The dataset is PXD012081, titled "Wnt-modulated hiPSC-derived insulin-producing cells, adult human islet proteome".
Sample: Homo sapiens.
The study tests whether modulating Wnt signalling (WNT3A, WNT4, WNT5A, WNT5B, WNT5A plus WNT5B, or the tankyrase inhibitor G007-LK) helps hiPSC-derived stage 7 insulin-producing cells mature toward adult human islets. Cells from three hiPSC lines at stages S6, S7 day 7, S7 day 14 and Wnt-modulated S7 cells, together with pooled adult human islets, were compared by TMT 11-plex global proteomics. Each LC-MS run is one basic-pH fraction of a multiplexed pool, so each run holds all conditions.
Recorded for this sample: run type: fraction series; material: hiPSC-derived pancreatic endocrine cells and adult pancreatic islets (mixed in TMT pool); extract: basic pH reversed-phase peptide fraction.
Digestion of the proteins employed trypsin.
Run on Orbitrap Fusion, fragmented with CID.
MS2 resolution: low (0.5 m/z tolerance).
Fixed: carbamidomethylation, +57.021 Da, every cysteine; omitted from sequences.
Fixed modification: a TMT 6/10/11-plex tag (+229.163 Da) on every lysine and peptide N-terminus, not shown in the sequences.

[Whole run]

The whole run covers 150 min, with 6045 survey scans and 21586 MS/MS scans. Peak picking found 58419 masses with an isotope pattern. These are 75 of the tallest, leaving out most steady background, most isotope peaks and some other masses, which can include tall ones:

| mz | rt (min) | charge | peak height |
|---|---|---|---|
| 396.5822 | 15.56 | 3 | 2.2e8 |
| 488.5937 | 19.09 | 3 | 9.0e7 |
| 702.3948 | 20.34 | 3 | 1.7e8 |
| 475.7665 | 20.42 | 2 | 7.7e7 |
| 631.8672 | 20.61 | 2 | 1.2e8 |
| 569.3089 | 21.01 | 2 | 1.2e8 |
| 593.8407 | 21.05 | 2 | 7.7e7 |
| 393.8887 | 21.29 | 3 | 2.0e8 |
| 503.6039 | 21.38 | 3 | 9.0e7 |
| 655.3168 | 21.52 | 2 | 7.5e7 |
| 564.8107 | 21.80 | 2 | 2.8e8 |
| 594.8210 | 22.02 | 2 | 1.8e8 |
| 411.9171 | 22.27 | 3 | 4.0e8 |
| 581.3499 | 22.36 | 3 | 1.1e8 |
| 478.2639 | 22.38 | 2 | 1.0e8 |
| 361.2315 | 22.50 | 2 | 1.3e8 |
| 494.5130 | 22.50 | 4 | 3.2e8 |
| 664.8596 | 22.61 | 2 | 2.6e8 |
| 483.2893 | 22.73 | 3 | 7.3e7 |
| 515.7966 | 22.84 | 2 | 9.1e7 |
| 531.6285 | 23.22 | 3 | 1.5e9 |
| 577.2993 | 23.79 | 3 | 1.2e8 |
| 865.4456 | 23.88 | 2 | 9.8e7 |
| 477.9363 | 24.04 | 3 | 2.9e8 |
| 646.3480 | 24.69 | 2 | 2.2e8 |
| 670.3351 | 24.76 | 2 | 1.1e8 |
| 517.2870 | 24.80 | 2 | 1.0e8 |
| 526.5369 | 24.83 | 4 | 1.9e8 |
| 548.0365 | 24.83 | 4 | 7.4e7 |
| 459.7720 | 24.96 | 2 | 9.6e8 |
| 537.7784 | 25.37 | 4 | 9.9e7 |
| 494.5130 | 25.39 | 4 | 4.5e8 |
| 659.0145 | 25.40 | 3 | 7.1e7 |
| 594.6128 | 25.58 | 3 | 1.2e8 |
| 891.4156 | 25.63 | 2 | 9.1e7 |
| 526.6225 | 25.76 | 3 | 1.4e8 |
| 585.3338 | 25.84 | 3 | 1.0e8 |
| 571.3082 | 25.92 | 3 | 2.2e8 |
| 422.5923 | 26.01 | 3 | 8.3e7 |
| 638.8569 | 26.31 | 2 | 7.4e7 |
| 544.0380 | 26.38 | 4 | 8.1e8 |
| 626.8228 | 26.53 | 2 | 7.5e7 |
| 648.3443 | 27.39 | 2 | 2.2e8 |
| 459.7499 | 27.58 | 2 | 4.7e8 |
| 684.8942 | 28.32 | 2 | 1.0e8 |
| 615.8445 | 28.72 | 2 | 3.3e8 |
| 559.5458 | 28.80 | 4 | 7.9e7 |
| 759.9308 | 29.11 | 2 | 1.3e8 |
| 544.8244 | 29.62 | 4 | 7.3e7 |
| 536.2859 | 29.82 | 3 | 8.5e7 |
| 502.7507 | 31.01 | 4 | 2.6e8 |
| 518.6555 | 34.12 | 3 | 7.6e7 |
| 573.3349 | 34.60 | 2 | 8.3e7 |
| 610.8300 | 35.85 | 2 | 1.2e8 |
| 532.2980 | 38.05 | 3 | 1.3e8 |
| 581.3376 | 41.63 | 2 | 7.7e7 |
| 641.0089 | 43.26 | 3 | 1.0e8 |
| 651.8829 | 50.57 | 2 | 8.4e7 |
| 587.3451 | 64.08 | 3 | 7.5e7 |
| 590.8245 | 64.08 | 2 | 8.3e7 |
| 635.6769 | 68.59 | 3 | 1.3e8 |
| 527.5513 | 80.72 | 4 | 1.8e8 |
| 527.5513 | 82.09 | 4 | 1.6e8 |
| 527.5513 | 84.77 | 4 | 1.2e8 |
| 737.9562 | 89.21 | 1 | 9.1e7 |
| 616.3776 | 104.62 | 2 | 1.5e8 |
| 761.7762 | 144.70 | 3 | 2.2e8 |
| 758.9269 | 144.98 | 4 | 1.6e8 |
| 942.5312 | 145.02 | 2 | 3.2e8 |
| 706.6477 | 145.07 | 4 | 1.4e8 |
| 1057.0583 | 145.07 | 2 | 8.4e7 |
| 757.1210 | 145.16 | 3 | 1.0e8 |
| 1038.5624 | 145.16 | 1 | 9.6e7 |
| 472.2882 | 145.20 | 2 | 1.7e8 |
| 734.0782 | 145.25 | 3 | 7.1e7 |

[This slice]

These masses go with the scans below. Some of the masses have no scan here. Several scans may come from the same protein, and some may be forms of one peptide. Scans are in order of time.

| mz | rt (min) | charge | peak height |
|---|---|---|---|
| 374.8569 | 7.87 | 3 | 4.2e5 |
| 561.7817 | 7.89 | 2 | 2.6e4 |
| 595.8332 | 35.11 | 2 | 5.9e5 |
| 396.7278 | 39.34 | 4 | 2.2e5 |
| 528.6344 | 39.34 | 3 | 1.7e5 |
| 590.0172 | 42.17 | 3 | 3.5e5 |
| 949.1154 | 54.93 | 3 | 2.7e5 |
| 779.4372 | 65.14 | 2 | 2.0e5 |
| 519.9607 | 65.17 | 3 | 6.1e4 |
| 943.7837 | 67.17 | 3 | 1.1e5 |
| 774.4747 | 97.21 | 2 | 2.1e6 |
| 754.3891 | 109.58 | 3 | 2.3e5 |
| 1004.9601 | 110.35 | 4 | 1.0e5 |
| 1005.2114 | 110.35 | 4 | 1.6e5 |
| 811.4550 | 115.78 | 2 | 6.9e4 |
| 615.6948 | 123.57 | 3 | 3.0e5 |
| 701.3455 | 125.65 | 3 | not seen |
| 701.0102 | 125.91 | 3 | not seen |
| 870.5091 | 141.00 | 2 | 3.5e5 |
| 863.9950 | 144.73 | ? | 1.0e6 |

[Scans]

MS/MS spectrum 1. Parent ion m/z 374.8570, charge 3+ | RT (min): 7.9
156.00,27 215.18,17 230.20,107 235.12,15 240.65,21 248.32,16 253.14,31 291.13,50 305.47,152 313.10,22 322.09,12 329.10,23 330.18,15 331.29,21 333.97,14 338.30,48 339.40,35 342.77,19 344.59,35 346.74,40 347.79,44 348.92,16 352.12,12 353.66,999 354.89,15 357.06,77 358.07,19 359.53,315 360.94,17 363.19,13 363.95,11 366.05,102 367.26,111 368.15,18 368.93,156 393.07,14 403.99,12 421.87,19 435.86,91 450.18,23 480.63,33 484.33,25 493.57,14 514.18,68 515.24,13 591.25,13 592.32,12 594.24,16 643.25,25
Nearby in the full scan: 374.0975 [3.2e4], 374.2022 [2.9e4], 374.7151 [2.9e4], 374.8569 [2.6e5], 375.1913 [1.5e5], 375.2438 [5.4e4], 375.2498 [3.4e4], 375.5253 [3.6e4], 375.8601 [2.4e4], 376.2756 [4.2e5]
Annotation:
368.93 → precursor-H2O^3
305.47 → b3^2
367.26 → b1 or y3
435.86 → b5^2
514.18 → y4
253.14 → y2
156.00 → y1
643.25 → y5
484.33 → b6^2
313.10 → y5-H2O^2
240.65 → b2^2
515.24 → y4 M+1
Best candidate: HLEM(ox)NPH (high)

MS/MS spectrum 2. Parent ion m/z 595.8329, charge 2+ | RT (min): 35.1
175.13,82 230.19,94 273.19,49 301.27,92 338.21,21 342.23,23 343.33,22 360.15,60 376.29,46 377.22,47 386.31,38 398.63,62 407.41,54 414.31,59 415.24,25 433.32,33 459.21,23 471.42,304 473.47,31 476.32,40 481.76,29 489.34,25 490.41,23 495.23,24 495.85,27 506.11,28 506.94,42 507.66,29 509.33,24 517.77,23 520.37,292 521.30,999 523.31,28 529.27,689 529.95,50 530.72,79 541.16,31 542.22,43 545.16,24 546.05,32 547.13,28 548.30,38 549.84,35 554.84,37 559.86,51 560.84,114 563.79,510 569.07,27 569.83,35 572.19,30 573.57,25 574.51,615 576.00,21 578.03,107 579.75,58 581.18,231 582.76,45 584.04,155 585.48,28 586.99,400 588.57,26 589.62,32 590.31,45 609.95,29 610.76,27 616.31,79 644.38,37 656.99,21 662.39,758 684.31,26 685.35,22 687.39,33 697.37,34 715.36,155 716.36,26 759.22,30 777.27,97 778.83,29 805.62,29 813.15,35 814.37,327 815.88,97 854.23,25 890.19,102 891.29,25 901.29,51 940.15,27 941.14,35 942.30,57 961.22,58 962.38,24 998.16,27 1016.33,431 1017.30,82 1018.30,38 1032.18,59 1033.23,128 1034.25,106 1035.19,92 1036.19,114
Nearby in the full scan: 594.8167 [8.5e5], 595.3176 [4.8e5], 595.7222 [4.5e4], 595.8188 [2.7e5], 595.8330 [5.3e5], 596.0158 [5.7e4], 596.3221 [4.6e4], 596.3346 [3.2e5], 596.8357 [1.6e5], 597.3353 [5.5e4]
Annotation:
662.39 → y6
529.27 → b3
1016.33 → b8
586.99 → precursor-H2O^2
814.37 → b6
715.36 → b5
890.19 → y8
777.27 → y7
301.27 → b1
175.13 → y1
1017.30 → b8 M+1
616.31 → b4
360.15 → y3-NH3
414.31 → b2
377.22 → y3
386.31 → a2
644.38 → y6-H2O
697.37 → b5-H2O
716.36 → b5 M+1
891.29 → y8 M+1
459.21 → y4-NH3
Best candidate: ALDSVVSDR (very high)

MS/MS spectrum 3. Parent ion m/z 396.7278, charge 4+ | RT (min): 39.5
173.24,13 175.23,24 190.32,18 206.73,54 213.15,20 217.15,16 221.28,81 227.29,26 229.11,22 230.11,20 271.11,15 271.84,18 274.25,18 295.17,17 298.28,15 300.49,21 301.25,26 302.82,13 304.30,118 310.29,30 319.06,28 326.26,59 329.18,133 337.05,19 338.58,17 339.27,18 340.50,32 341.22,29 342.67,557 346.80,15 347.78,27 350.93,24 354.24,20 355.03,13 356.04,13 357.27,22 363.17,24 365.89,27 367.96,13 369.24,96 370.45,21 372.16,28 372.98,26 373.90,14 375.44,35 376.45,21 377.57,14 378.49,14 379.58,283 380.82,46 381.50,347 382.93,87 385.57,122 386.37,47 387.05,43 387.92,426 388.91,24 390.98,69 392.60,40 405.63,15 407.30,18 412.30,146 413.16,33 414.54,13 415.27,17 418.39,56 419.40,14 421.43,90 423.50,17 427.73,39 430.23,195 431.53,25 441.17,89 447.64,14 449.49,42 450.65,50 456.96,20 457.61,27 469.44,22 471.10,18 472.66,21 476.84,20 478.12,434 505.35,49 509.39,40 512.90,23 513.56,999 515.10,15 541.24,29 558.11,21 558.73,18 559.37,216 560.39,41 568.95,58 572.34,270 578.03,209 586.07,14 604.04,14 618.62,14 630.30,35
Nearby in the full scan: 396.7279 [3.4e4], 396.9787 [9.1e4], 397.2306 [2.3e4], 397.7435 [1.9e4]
Annotation:
513.56 → y8^2
342.67 → y8^3
478.12 → y7^2
572.34 → b8^2
559.37 → b3
578.03 → y9^2
430.23 → b2
412.30 → y6-H2O^2 or b2-H2O
329.18 → b1
385.57 → y9^3
421.43 → y6^2
441.17 → y3
221.28 → y3^2
560.39 → b3 M+1
630.30 → b4
301.25 → a1
Best candidate: VTEALRPFHER (high)

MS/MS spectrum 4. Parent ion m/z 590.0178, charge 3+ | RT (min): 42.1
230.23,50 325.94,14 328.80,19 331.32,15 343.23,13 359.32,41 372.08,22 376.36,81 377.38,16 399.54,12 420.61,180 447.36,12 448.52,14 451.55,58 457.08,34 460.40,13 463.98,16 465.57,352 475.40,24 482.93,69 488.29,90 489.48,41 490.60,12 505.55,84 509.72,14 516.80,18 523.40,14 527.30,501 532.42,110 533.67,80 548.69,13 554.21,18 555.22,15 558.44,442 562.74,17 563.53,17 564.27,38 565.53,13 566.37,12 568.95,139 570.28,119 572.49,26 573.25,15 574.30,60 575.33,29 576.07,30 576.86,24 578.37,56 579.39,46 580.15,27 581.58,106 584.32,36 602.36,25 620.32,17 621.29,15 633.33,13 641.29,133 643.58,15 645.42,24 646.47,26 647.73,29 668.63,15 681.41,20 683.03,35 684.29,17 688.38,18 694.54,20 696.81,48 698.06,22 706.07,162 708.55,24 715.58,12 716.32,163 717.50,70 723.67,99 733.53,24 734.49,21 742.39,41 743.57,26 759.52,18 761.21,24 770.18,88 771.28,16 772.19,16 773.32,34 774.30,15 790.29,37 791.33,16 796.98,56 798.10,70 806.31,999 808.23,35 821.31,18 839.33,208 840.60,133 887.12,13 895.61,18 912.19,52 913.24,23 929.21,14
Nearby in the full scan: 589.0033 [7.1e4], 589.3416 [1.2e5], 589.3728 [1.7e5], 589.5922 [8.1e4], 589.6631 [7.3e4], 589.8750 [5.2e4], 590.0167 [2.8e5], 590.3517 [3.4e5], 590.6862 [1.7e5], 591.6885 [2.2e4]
Annotation:
527.30 → y8^2
465.57 → b6^2
420.61 → y6^2
716.32 → b4
641.29 → y10^2
532.42 → y3
488.29 → b2
376.36 → y1
717.50 → b4 M+1
742.39 → y5
773.32 → b5
743.57 → y5 M+1
645.42 → y4
475.40 → y2
377.38 → y1 M+1
774.30 → b5 M+1
Best candidate: EEVEGRPPIGVK (very high)

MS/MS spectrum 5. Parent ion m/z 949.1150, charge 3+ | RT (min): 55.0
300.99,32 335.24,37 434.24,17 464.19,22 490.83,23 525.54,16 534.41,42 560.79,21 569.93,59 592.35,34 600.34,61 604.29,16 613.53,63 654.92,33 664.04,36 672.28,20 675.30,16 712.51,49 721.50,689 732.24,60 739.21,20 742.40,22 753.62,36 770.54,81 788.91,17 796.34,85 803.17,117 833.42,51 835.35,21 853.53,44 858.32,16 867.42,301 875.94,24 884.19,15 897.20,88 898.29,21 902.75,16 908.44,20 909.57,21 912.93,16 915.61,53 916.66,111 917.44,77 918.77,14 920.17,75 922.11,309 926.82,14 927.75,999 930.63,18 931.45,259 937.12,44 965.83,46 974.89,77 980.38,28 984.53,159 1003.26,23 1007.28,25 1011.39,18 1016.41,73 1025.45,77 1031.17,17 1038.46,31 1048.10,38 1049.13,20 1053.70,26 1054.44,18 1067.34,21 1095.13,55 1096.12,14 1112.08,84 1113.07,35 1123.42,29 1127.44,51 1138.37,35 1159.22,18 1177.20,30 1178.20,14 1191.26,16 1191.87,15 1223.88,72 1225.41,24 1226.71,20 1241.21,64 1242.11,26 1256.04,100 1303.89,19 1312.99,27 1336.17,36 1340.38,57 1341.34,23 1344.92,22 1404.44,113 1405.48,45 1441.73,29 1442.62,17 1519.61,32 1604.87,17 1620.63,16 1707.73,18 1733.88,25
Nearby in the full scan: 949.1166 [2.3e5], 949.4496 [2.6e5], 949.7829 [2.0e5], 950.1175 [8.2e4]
Annotation:
721.50 → b12^2
867.42 → b6 or b14^2
931.45 → b15^2
984.53 → y8
803.17 → b13^2
1404.44 → y11
1256.04 → b21^2
897.20 → y7
796.34 → y6
1112.08 → y9
770.54 → b5
1025.45 → b17^2
974.89 → b16^2
600.34 → b3
569.93 → b9^2
1127.44 → b19^2
1405.48 → y11 M+1
534.41 → b8^2
335.24 → y2
664.04 → b11^2
1336.17 → b22^2
1113.07 → y9 M+1
592.35 → y4
1519.61 → y12
1038.46 → y18^2
1441.73 → b12
1123.42 → y20^2
980.38 → b7
1733.88 → b14
490.83 → b7^2
464.19 → y3
898.29 → y7 M+1
739.21 → y5
1442.62 → b12 M+1
1620.63 → y13
Best candidate: VRDGLPLSASTDYEQSTGM(ox)QECR (very high)

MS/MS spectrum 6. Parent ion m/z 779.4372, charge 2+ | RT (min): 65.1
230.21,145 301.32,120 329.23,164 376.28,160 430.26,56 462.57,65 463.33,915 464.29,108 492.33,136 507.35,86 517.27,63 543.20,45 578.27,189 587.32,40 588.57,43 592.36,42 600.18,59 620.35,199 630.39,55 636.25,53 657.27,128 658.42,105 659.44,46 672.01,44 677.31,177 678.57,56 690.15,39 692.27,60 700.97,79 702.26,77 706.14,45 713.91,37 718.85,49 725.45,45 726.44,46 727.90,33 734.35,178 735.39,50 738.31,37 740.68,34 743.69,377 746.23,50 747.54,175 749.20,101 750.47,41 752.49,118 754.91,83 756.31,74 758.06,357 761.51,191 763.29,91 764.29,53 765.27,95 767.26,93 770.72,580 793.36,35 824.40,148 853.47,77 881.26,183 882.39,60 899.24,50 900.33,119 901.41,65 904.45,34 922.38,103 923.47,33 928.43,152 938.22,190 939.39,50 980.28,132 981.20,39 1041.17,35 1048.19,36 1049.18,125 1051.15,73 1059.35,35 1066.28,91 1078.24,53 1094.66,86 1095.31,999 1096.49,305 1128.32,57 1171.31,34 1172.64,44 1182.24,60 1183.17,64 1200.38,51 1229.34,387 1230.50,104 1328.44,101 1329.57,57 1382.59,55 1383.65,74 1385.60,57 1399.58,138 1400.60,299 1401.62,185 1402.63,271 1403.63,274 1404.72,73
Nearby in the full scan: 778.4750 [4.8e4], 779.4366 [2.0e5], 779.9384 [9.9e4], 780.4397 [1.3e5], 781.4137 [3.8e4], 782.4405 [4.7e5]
Annotation:
1095.31 → b7
463.33 → y2
770.72 → precursor-H2O^2
1229.34 → y8
1096.49 → b7 M+1
620.35 → b3
938.22 → y6
578.27 → y3
881.26 → b5
734.35 → b4
677.31 → y4
329.23 → b1
376.28 → y1
824.40 → y5
492.33 → b2
980.28 → b6
301.32 → a1
1230.50 → y8 M+1
1066.28 → y7
882.39 → b5 M+1
735.39 → b4 M+1
939.39 → y6 M+1
592.36 → a3
981.20 → b6 M+1
Best candidate: VYQNFVDSK (very high)

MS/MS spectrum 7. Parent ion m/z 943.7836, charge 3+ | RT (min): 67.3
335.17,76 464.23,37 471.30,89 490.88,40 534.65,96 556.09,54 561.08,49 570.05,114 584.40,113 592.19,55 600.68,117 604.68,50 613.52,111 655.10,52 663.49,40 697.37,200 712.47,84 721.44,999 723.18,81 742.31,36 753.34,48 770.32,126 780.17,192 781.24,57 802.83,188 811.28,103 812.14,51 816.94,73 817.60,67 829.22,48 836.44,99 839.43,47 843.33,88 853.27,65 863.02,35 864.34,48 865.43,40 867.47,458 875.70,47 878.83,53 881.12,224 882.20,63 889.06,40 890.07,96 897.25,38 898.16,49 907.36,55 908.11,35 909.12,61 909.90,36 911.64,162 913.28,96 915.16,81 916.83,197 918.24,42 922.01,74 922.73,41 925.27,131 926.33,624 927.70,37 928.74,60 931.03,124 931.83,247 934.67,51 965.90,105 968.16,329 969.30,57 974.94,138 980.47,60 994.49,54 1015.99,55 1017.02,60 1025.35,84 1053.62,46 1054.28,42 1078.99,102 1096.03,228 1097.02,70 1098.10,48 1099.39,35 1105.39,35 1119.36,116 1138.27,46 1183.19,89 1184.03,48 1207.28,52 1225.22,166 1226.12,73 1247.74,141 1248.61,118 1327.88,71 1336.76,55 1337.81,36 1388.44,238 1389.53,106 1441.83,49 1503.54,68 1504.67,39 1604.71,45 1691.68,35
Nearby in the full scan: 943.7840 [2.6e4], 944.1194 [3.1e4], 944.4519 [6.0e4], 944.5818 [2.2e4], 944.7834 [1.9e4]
Against scan 5, the neutral mass is about 15.99 Da lighter. Recurring here: scan 5's b8^2, b9^2, b12^2, b15^2, b16^2, b17^2, y2 and y4. Shifted by that mass, divided by the ion's charge: scan 5's b19^2 to 1119.36, b21^2 to 1247.74, y5 to 723.18, y6 to 780.17, y7 to 881.12.
Annotation:
721.44 → b12^2
867.47 → b14^2 or b6
968.16 → y8
931.83 → b15^2
1388.44 → y11
1096.03 → y9
881.12 → y7
916.83 → y16-NH3^2 or y16-H2O^2
780.17 → y6
802.83 → y13^2 or b13^2
1225.22 → y10
1247.74 → b21^2
974.94 → b16^2
925.27 → y16^2
770.32 → b5
1119.36 → b19^2
570.05 → b9^2
613.52 → b10^2 or y10^2
1389.53 → y11 M+1
965.90 → b16-H2O^2
534.65 → b8^2
712.47 → b12-H2O^2
1025.35 → b17^2
723.18 → y5
335.17 → y2
1226.12 → y10 M+1
1097.02 → y9 M+1
1503.54 → y12
882.20 → y7 M+1
980.47 → b7
969.30 → y8 M+1
781.24 → y6 M+1
592.19 → y4
1207.28 → y10-H2O
753.34 → b5-NH3
1604.71 → b13
1504.67 → y12 M+1
1691.68 → y14
Best candidate: VRDGLPLSASTDYEQSTGMQECR (very high)

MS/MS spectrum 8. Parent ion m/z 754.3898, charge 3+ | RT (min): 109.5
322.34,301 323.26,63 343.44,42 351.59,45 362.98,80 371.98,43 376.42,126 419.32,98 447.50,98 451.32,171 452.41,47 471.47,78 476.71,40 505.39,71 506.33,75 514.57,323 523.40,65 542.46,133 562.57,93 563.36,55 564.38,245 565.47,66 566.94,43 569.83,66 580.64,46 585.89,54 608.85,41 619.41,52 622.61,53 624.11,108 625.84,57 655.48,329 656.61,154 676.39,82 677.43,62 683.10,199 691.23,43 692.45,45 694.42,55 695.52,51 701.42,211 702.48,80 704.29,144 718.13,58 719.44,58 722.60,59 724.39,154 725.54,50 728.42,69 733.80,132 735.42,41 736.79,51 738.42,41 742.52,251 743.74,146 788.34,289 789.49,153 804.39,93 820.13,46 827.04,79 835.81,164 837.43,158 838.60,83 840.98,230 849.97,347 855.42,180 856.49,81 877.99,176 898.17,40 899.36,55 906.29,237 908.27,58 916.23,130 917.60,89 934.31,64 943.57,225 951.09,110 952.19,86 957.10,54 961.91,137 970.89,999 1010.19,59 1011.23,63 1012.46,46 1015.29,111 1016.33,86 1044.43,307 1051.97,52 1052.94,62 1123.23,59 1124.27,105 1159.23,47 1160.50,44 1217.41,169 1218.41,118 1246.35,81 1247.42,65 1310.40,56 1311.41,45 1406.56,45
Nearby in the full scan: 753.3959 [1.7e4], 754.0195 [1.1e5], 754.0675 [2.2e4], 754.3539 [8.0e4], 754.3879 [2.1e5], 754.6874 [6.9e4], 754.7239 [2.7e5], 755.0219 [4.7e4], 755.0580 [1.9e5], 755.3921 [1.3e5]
Annotation:
970.89 → b15^2
655.48 → b4
514.57 → a3
1044.43 → y8 or b16^2
322.34 → y2
788.34 → y6
742.52 → b5
564.38 → y4
906.29 → b14^2
701.42 → y5
855.42 → b6
451.32 → y3
656.61 → b4 M+1
789.49 → y6 M+1
704.29 → y11^2
542.46 → b3
951.09 → y16-H2O^2
624.11 → y10^2
856.49 → b6 M+1
702.48 → y5 M+1
471.47 → b2
565.47 → y4 M+1
452.41 → y3 M+1
1406.56 → y11
343.44 → b1
Best candidate: IQALSLCSDQQSHLEFR (very high)

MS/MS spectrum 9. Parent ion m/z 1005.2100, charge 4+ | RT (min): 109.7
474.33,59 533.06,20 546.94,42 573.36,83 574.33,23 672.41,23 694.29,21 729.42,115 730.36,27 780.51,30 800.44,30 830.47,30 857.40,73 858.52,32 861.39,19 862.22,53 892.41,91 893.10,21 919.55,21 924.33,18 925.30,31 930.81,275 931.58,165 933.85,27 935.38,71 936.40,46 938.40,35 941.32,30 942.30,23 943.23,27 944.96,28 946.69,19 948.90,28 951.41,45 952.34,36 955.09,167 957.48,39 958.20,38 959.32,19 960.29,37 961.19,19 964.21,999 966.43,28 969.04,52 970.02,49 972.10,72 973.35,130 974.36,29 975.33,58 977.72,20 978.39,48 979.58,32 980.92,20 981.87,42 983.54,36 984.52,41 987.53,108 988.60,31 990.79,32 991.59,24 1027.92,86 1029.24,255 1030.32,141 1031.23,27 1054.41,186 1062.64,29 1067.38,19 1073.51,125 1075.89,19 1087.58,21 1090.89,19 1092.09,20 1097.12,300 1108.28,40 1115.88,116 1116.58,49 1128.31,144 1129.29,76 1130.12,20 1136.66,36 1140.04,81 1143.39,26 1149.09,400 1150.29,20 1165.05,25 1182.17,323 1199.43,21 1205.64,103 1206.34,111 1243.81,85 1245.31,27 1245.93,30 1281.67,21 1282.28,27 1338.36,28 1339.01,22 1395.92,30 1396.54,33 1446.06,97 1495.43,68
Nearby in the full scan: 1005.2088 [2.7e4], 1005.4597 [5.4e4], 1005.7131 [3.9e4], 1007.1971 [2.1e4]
Annotation:
964.21 → b15^2
1149.09 → b31^3
1182.17 → b32^3
1097.12 → b29^3
930.81 → b23^3
1029.24 → y11
1128.31 → y12
1030.32 → y11 M+1
973.35 → y20-NH3^2 or y20-H2O^2
1115.88 → b30^3
729.42 → y7
1205.64 → b33^3
892.41 → b22^3
1027.92 → b16^2
573.36 → y5
1129.29 → y12 M+1
981.87 → y20^2
730.36 → y7 M+1
574.33 → y5 M+1
694.29 → b4
Best candidate: LVHDM(ox)NHPPSGEYFGQCGGCGEDVVGDGAGVVALDR selected as M+1 (high)

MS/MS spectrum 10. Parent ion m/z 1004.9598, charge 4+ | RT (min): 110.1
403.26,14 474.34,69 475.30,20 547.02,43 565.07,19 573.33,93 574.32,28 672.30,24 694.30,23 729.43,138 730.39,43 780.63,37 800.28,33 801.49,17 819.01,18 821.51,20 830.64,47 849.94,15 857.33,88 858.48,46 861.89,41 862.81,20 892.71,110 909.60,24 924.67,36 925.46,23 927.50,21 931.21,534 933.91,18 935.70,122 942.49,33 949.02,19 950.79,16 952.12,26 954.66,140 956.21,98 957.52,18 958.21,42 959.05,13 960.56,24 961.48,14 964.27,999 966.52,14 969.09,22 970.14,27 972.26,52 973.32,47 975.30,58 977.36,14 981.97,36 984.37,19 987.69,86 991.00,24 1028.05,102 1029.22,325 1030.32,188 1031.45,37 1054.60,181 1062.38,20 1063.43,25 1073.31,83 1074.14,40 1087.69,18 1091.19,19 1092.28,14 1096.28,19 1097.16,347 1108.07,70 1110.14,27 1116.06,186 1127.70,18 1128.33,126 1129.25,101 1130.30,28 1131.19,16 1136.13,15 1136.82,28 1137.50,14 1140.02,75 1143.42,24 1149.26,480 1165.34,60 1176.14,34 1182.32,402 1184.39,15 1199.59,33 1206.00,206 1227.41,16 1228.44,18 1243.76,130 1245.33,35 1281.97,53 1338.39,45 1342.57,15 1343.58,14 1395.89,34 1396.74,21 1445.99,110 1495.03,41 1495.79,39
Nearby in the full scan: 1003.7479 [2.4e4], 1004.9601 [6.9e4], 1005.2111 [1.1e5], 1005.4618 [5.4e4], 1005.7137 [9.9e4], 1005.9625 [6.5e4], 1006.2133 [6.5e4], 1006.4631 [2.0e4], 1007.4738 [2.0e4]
Annotation:
1149.26 → b31^3
1182.32 → b32^3
1097.16 → b29^3
1029.22 → y11
1030.32 → y11 M+1
1116.06 → b30^3
729.43 → y7
1128.33 → y12
935.70 → b14^2
892.71 → y19-H2O^2 or b22^3
1028.05 → b16^2
1129.25 → y12 M+1
573.33 → y5
857.33 → y9
1073.31 → b28^3
972.26 → y10
858.48 → y9 M+1
730.39 → y7 M+1
861.89 → b13^2
981.97 → y20^2
800.28 → y8
574.32 → y5 M+1
672.30 → y6
694.30 → b4
Best candidate: LVHDM(ox)NHPPSGEYFGQCGGCGEDVVGDGAGVVALDR (very high)

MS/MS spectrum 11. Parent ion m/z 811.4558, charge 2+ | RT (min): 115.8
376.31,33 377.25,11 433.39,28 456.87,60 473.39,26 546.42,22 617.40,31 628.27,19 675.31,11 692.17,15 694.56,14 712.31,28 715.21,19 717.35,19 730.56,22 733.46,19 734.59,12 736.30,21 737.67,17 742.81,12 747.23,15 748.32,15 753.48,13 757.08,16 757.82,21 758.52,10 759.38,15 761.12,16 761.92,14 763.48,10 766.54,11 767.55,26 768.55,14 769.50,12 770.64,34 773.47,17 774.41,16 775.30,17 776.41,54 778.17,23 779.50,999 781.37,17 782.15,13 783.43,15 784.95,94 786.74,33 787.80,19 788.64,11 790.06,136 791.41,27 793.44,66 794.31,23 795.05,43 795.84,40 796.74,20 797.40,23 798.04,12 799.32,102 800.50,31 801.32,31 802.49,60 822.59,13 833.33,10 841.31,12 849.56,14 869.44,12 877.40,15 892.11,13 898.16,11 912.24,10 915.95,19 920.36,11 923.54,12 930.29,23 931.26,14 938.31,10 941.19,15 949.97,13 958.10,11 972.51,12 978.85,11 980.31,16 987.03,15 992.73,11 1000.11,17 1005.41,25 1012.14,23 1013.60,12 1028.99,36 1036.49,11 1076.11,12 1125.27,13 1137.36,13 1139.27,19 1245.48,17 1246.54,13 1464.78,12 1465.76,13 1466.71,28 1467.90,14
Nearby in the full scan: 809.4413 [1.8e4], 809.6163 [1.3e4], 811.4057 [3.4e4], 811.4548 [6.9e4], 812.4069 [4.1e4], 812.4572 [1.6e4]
Annotation:
793.44 → a4
802.49 → precursor-H2O^2
376.31 → y1
617.40 → y4
433.39 → y2
1005.41 → b6
730.56 → y5
546.42 → y3
Best candidate: M(ox)WEEAIALGK (high)

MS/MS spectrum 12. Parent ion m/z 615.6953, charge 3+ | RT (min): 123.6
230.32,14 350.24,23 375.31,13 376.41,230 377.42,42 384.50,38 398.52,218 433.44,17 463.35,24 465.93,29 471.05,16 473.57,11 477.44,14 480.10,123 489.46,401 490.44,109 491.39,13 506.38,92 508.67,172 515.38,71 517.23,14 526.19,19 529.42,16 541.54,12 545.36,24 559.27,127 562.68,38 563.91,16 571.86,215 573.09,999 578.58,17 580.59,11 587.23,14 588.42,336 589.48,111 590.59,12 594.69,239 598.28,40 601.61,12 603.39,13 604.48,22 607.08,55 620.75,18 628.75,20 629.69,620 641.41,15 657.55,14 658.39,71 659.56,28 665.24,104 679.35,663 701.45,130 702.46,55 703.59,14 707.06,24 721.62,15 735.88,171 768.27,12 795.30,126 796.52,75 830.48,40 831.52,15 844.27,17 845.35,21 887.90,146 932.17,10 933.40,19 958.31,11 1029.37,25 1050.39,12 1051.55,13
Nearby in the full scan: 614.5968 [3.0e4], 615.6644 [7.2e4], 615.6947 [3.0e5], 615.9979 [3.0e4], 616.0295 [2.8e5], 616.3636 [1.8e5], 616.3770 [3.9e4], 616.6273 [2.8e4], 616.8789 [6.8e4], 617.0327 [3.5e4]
Annotation:
573.09 → b7^2
679.35 → b9^2
629.69 → b8^2
489.46 → y2
588.42 → y3
594.69 → y8^2
376.41 → y1
398.52 → b4^2
508.67 → b6^2
735.88 → b10^2
701.45 → y4
795.30 → b4
480.10 → b5^2
589.48 → y3 M+1
490.44 → y2 M+1
658.39 → b3
702.46 → y4 M+1
377.42 → y1 M+1
830.48 → y5
659.56 → b3 M+1
831.52 → y5 M+1
Best candidate: WIEHYGEIVIK (very high)

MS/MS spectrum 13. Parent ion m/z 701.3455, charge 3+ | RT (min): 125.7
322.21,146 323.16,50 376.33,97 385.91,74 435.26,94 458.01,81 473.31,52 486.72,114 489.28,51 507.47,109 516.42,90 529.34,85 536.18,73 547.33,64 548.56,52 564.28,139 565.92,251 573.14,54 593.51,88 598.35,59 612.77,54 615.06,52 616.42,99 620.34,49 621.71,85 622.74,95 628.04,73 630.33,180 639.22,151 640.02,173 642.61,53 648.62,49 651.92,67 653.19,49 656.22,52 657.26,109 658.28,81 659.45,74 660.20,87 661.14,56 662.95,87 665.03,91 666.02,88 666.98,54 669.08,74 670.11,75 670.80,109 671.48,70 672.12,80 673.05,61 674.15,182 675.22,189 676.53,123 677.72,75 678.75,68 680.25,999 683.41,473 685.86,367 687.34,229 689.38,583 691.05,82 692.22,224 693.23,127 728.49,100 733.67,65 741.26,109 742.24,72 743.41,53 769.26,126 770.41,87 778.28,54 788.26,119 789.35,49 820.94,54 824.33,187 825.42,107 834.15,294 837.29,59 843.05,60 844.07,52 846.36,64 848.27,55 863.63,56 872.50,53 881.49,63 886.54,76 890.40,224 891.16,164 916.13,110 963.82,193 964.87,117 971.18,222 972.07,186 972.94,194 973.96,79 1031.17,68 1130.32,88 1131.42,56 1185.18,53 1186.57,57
Annotation:
565.92 → b9^2
687.34 → b5
890.40 → b14^2
963.82 → b15^2
824.33 → y6
630.33 → b10-H2O^2
639.22 → b10^2
322.21 → y2
564.28 → y4
769.26 → b12^2
657.26 → y10^2
825.42 → y6 M+1
616.42 → b4
435.26 → y3
516.42 → b8^2
593.51 → y9^2
529.34 → b3
598.35 → b4-H2O
Best candidate: GEISATQDVM(ox)MEEIFR selected as M+1 (very high)

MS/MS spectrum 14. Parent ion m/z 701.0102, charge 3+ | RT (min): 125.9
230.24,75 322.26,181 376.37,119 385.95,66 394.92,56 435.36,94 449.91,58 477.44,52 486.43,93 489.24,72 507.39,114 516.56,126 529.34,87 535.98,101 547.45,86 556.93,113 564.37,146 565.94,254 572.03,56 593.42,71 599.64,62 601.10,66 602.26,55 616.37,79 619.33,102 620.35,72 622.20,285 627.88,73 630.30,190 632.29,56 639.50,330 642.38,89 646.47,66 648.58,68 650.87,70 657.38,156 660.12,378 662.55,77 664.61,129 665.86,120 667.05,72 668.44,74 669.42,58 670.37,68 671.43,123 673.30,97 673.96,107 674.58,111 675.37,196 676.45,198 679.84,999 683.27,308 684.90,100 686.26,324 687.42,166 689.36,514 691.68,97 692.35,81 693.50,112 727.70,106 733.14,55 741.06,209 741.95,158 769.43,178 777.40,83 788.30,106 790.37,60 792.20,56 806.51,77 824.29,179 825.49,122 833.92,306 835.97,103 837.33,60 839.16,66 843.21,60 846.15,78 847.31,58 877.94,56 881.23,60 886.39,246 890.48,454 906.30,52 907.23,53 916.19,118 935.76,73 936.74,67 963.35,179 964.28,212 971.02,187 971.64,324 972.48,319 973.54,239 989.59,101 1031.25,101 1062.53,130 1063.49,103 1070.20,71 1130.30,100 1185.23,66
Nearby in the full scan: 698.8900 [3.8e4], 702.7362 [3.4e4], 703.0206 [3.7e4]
Annotation:
890.48 → b14^2
639.50 → b10^2
971.64 → y7
833.92 → b13^2
565.94 → b9^2
964.28 → b15^2
676.45 → y5-NH3
675.37 → y5-H2O
322.26 → y2
824.29 → y6
769.43 → b12^2
657.38 → y10^2
564.37 → y4
516.56 → b8^2
507.39 → b8-H2O^2
556.93 → b9-H2O^2
693.50 → y5
788.30 → b6
535.98 → y8^2
435.36 → y3
486.43 → y7^2
529.34 → b3
616.37 → b4
806.51 → y6-H2O
593.42 → y9^2
Best candidate: GEISATQDVM(ox)MEEIFR (very high)

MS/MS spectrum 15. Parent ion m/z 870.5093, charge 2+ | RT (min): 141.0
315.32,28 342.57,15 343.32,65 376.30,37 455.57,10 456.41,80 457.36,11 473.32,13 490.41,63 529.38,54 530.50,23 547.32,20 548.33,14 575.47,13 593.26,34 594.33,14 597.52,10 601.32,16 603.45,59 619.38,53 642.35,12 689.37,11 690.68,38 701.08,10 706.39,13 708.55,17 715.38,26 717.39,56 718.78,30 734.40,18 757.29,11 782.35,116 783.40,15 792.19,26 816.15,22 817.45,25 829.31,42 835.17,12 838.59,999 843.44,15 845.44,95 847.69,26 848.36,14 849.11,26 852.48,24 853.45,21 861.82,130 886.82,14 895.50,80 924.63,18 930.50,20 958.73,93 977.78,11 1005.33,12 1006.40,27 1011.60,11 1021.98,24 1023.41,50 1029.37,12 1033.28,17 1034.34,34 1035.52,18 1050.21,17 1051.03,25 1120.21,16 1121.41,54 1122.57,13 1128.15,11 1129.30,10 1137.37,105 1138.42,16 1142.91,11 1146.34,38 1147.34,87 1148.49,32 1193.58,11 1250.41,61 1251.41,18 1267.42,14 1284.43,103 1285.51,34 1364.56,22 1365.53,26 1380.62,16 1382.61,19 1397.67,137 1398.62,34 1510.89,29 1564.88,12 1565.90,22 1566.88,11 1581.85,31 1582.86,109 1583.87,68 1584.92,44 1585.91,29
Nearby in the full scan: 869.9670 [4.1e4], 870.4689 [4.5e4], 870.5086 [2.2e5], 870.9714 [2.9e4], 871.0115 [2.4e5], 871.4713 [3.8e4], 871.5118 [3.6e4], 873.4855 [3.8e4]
Annotation:
1397.67 → y9
782.35 → y4
1137.37 → y7
1284.43 → y8
845.44 → b5
958.73 → b6
456.41 → b2
895.50 → y5
343.32 → b1
490.41 → y2
603.45 → b3
717.39 → b4
1121.41 → b7
619.38 → y3
1023.41 → y6
376.30 → y1
1285.51 → y8 M+1
1398.62 → y9 M+1
315.32 → a1
1006.40 → y6-NH3
817.45 → a5
1364.56 → b9
930.50 → a6
1138.42 → y7 M+1
783.40 → y4 M+1
1122.57 → b7 M+1
457.36 → b2 M+1
Best candidate: ILFNQLYENK (very high)

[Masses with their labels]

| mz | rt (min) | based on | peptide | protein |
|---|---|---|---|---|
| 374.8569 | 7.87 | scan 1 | HLEM(ox)NPH | DHX9 |
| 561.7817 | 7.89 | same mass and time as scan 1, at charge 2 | HLEM(ox)NPH | DHX9 |
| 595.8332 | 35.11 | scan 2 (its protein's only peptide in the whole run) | ALDSVVSDR | DAGLB (rests on one peptide) |
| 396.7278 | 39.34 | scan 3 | VTEALRPFHER | DOCK1 |
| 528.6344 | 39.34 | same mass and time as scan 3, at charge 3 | VTEALRPFHER | DOCK1 |
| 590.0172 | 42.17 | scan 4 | EEVEGRPPIGVK | AP1M2 |
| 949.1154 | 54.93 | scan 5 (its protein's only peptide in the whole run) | VRDGLPLSASTDYEQSTGM(ox)QECR | SEC22A (rests on one peptide) |
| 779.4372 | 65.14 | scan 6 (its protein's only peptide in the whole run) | VYQNFVDSK | ERCC6 (rests on one peptide) |
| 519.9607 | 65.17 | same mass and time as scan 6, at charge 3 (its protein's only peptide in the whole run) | VYQNFVDSK | ERCC6 (rests on one peptide) |
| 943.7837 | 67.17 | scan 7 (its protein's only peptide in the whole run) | VRDGLPLSASTDYEQSTGMQECR | SEC22A (rests on one peptide) |
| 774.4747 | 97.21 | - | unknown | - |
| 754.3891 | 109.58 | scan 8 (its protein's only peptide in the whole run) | IQALSLCSDQQSHLEFR | PROS1 (rests on one peptide) |
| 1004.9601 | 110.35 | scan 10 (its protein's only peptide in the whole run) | LVHDM(ox)NHPPSGEYFGQCGGCGEDVVGDGAGVVALDR | TRIP6 (rests on one peptide) |
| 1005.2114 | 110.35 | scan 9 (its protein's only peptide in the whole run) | LVHDM(ox)NHPPSGEYFGQCGGCGEDVVGDGAGVVALDR selected as M+1 | TRIP6 (rests on one peptide) |
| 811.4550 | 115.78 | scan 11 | M(ox)WEEAIALGK | DOCK1 |
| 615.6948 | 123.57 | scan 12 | WIEHYGEIVIK | OSBPL3 |
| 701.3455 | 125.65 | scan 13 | GEISATQDVM(ox)MEEIFR selected as M+1 | BLMH |
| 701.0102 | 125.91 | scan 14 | GEISATQDVM(ox)MEEIFR | BLMH |
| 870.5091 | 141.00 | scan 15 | ILFNQLYENK | DOCK1 |
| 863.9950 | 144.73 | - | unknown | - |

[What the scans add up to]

- Scans 3, 11 and 15: 3 peptides of Dedicator of cytokinesis protein 1 (DOCK1, Q14185). These scans cover residues 754-763, 1289-1298 and 1586-1596 of its 1865 residues.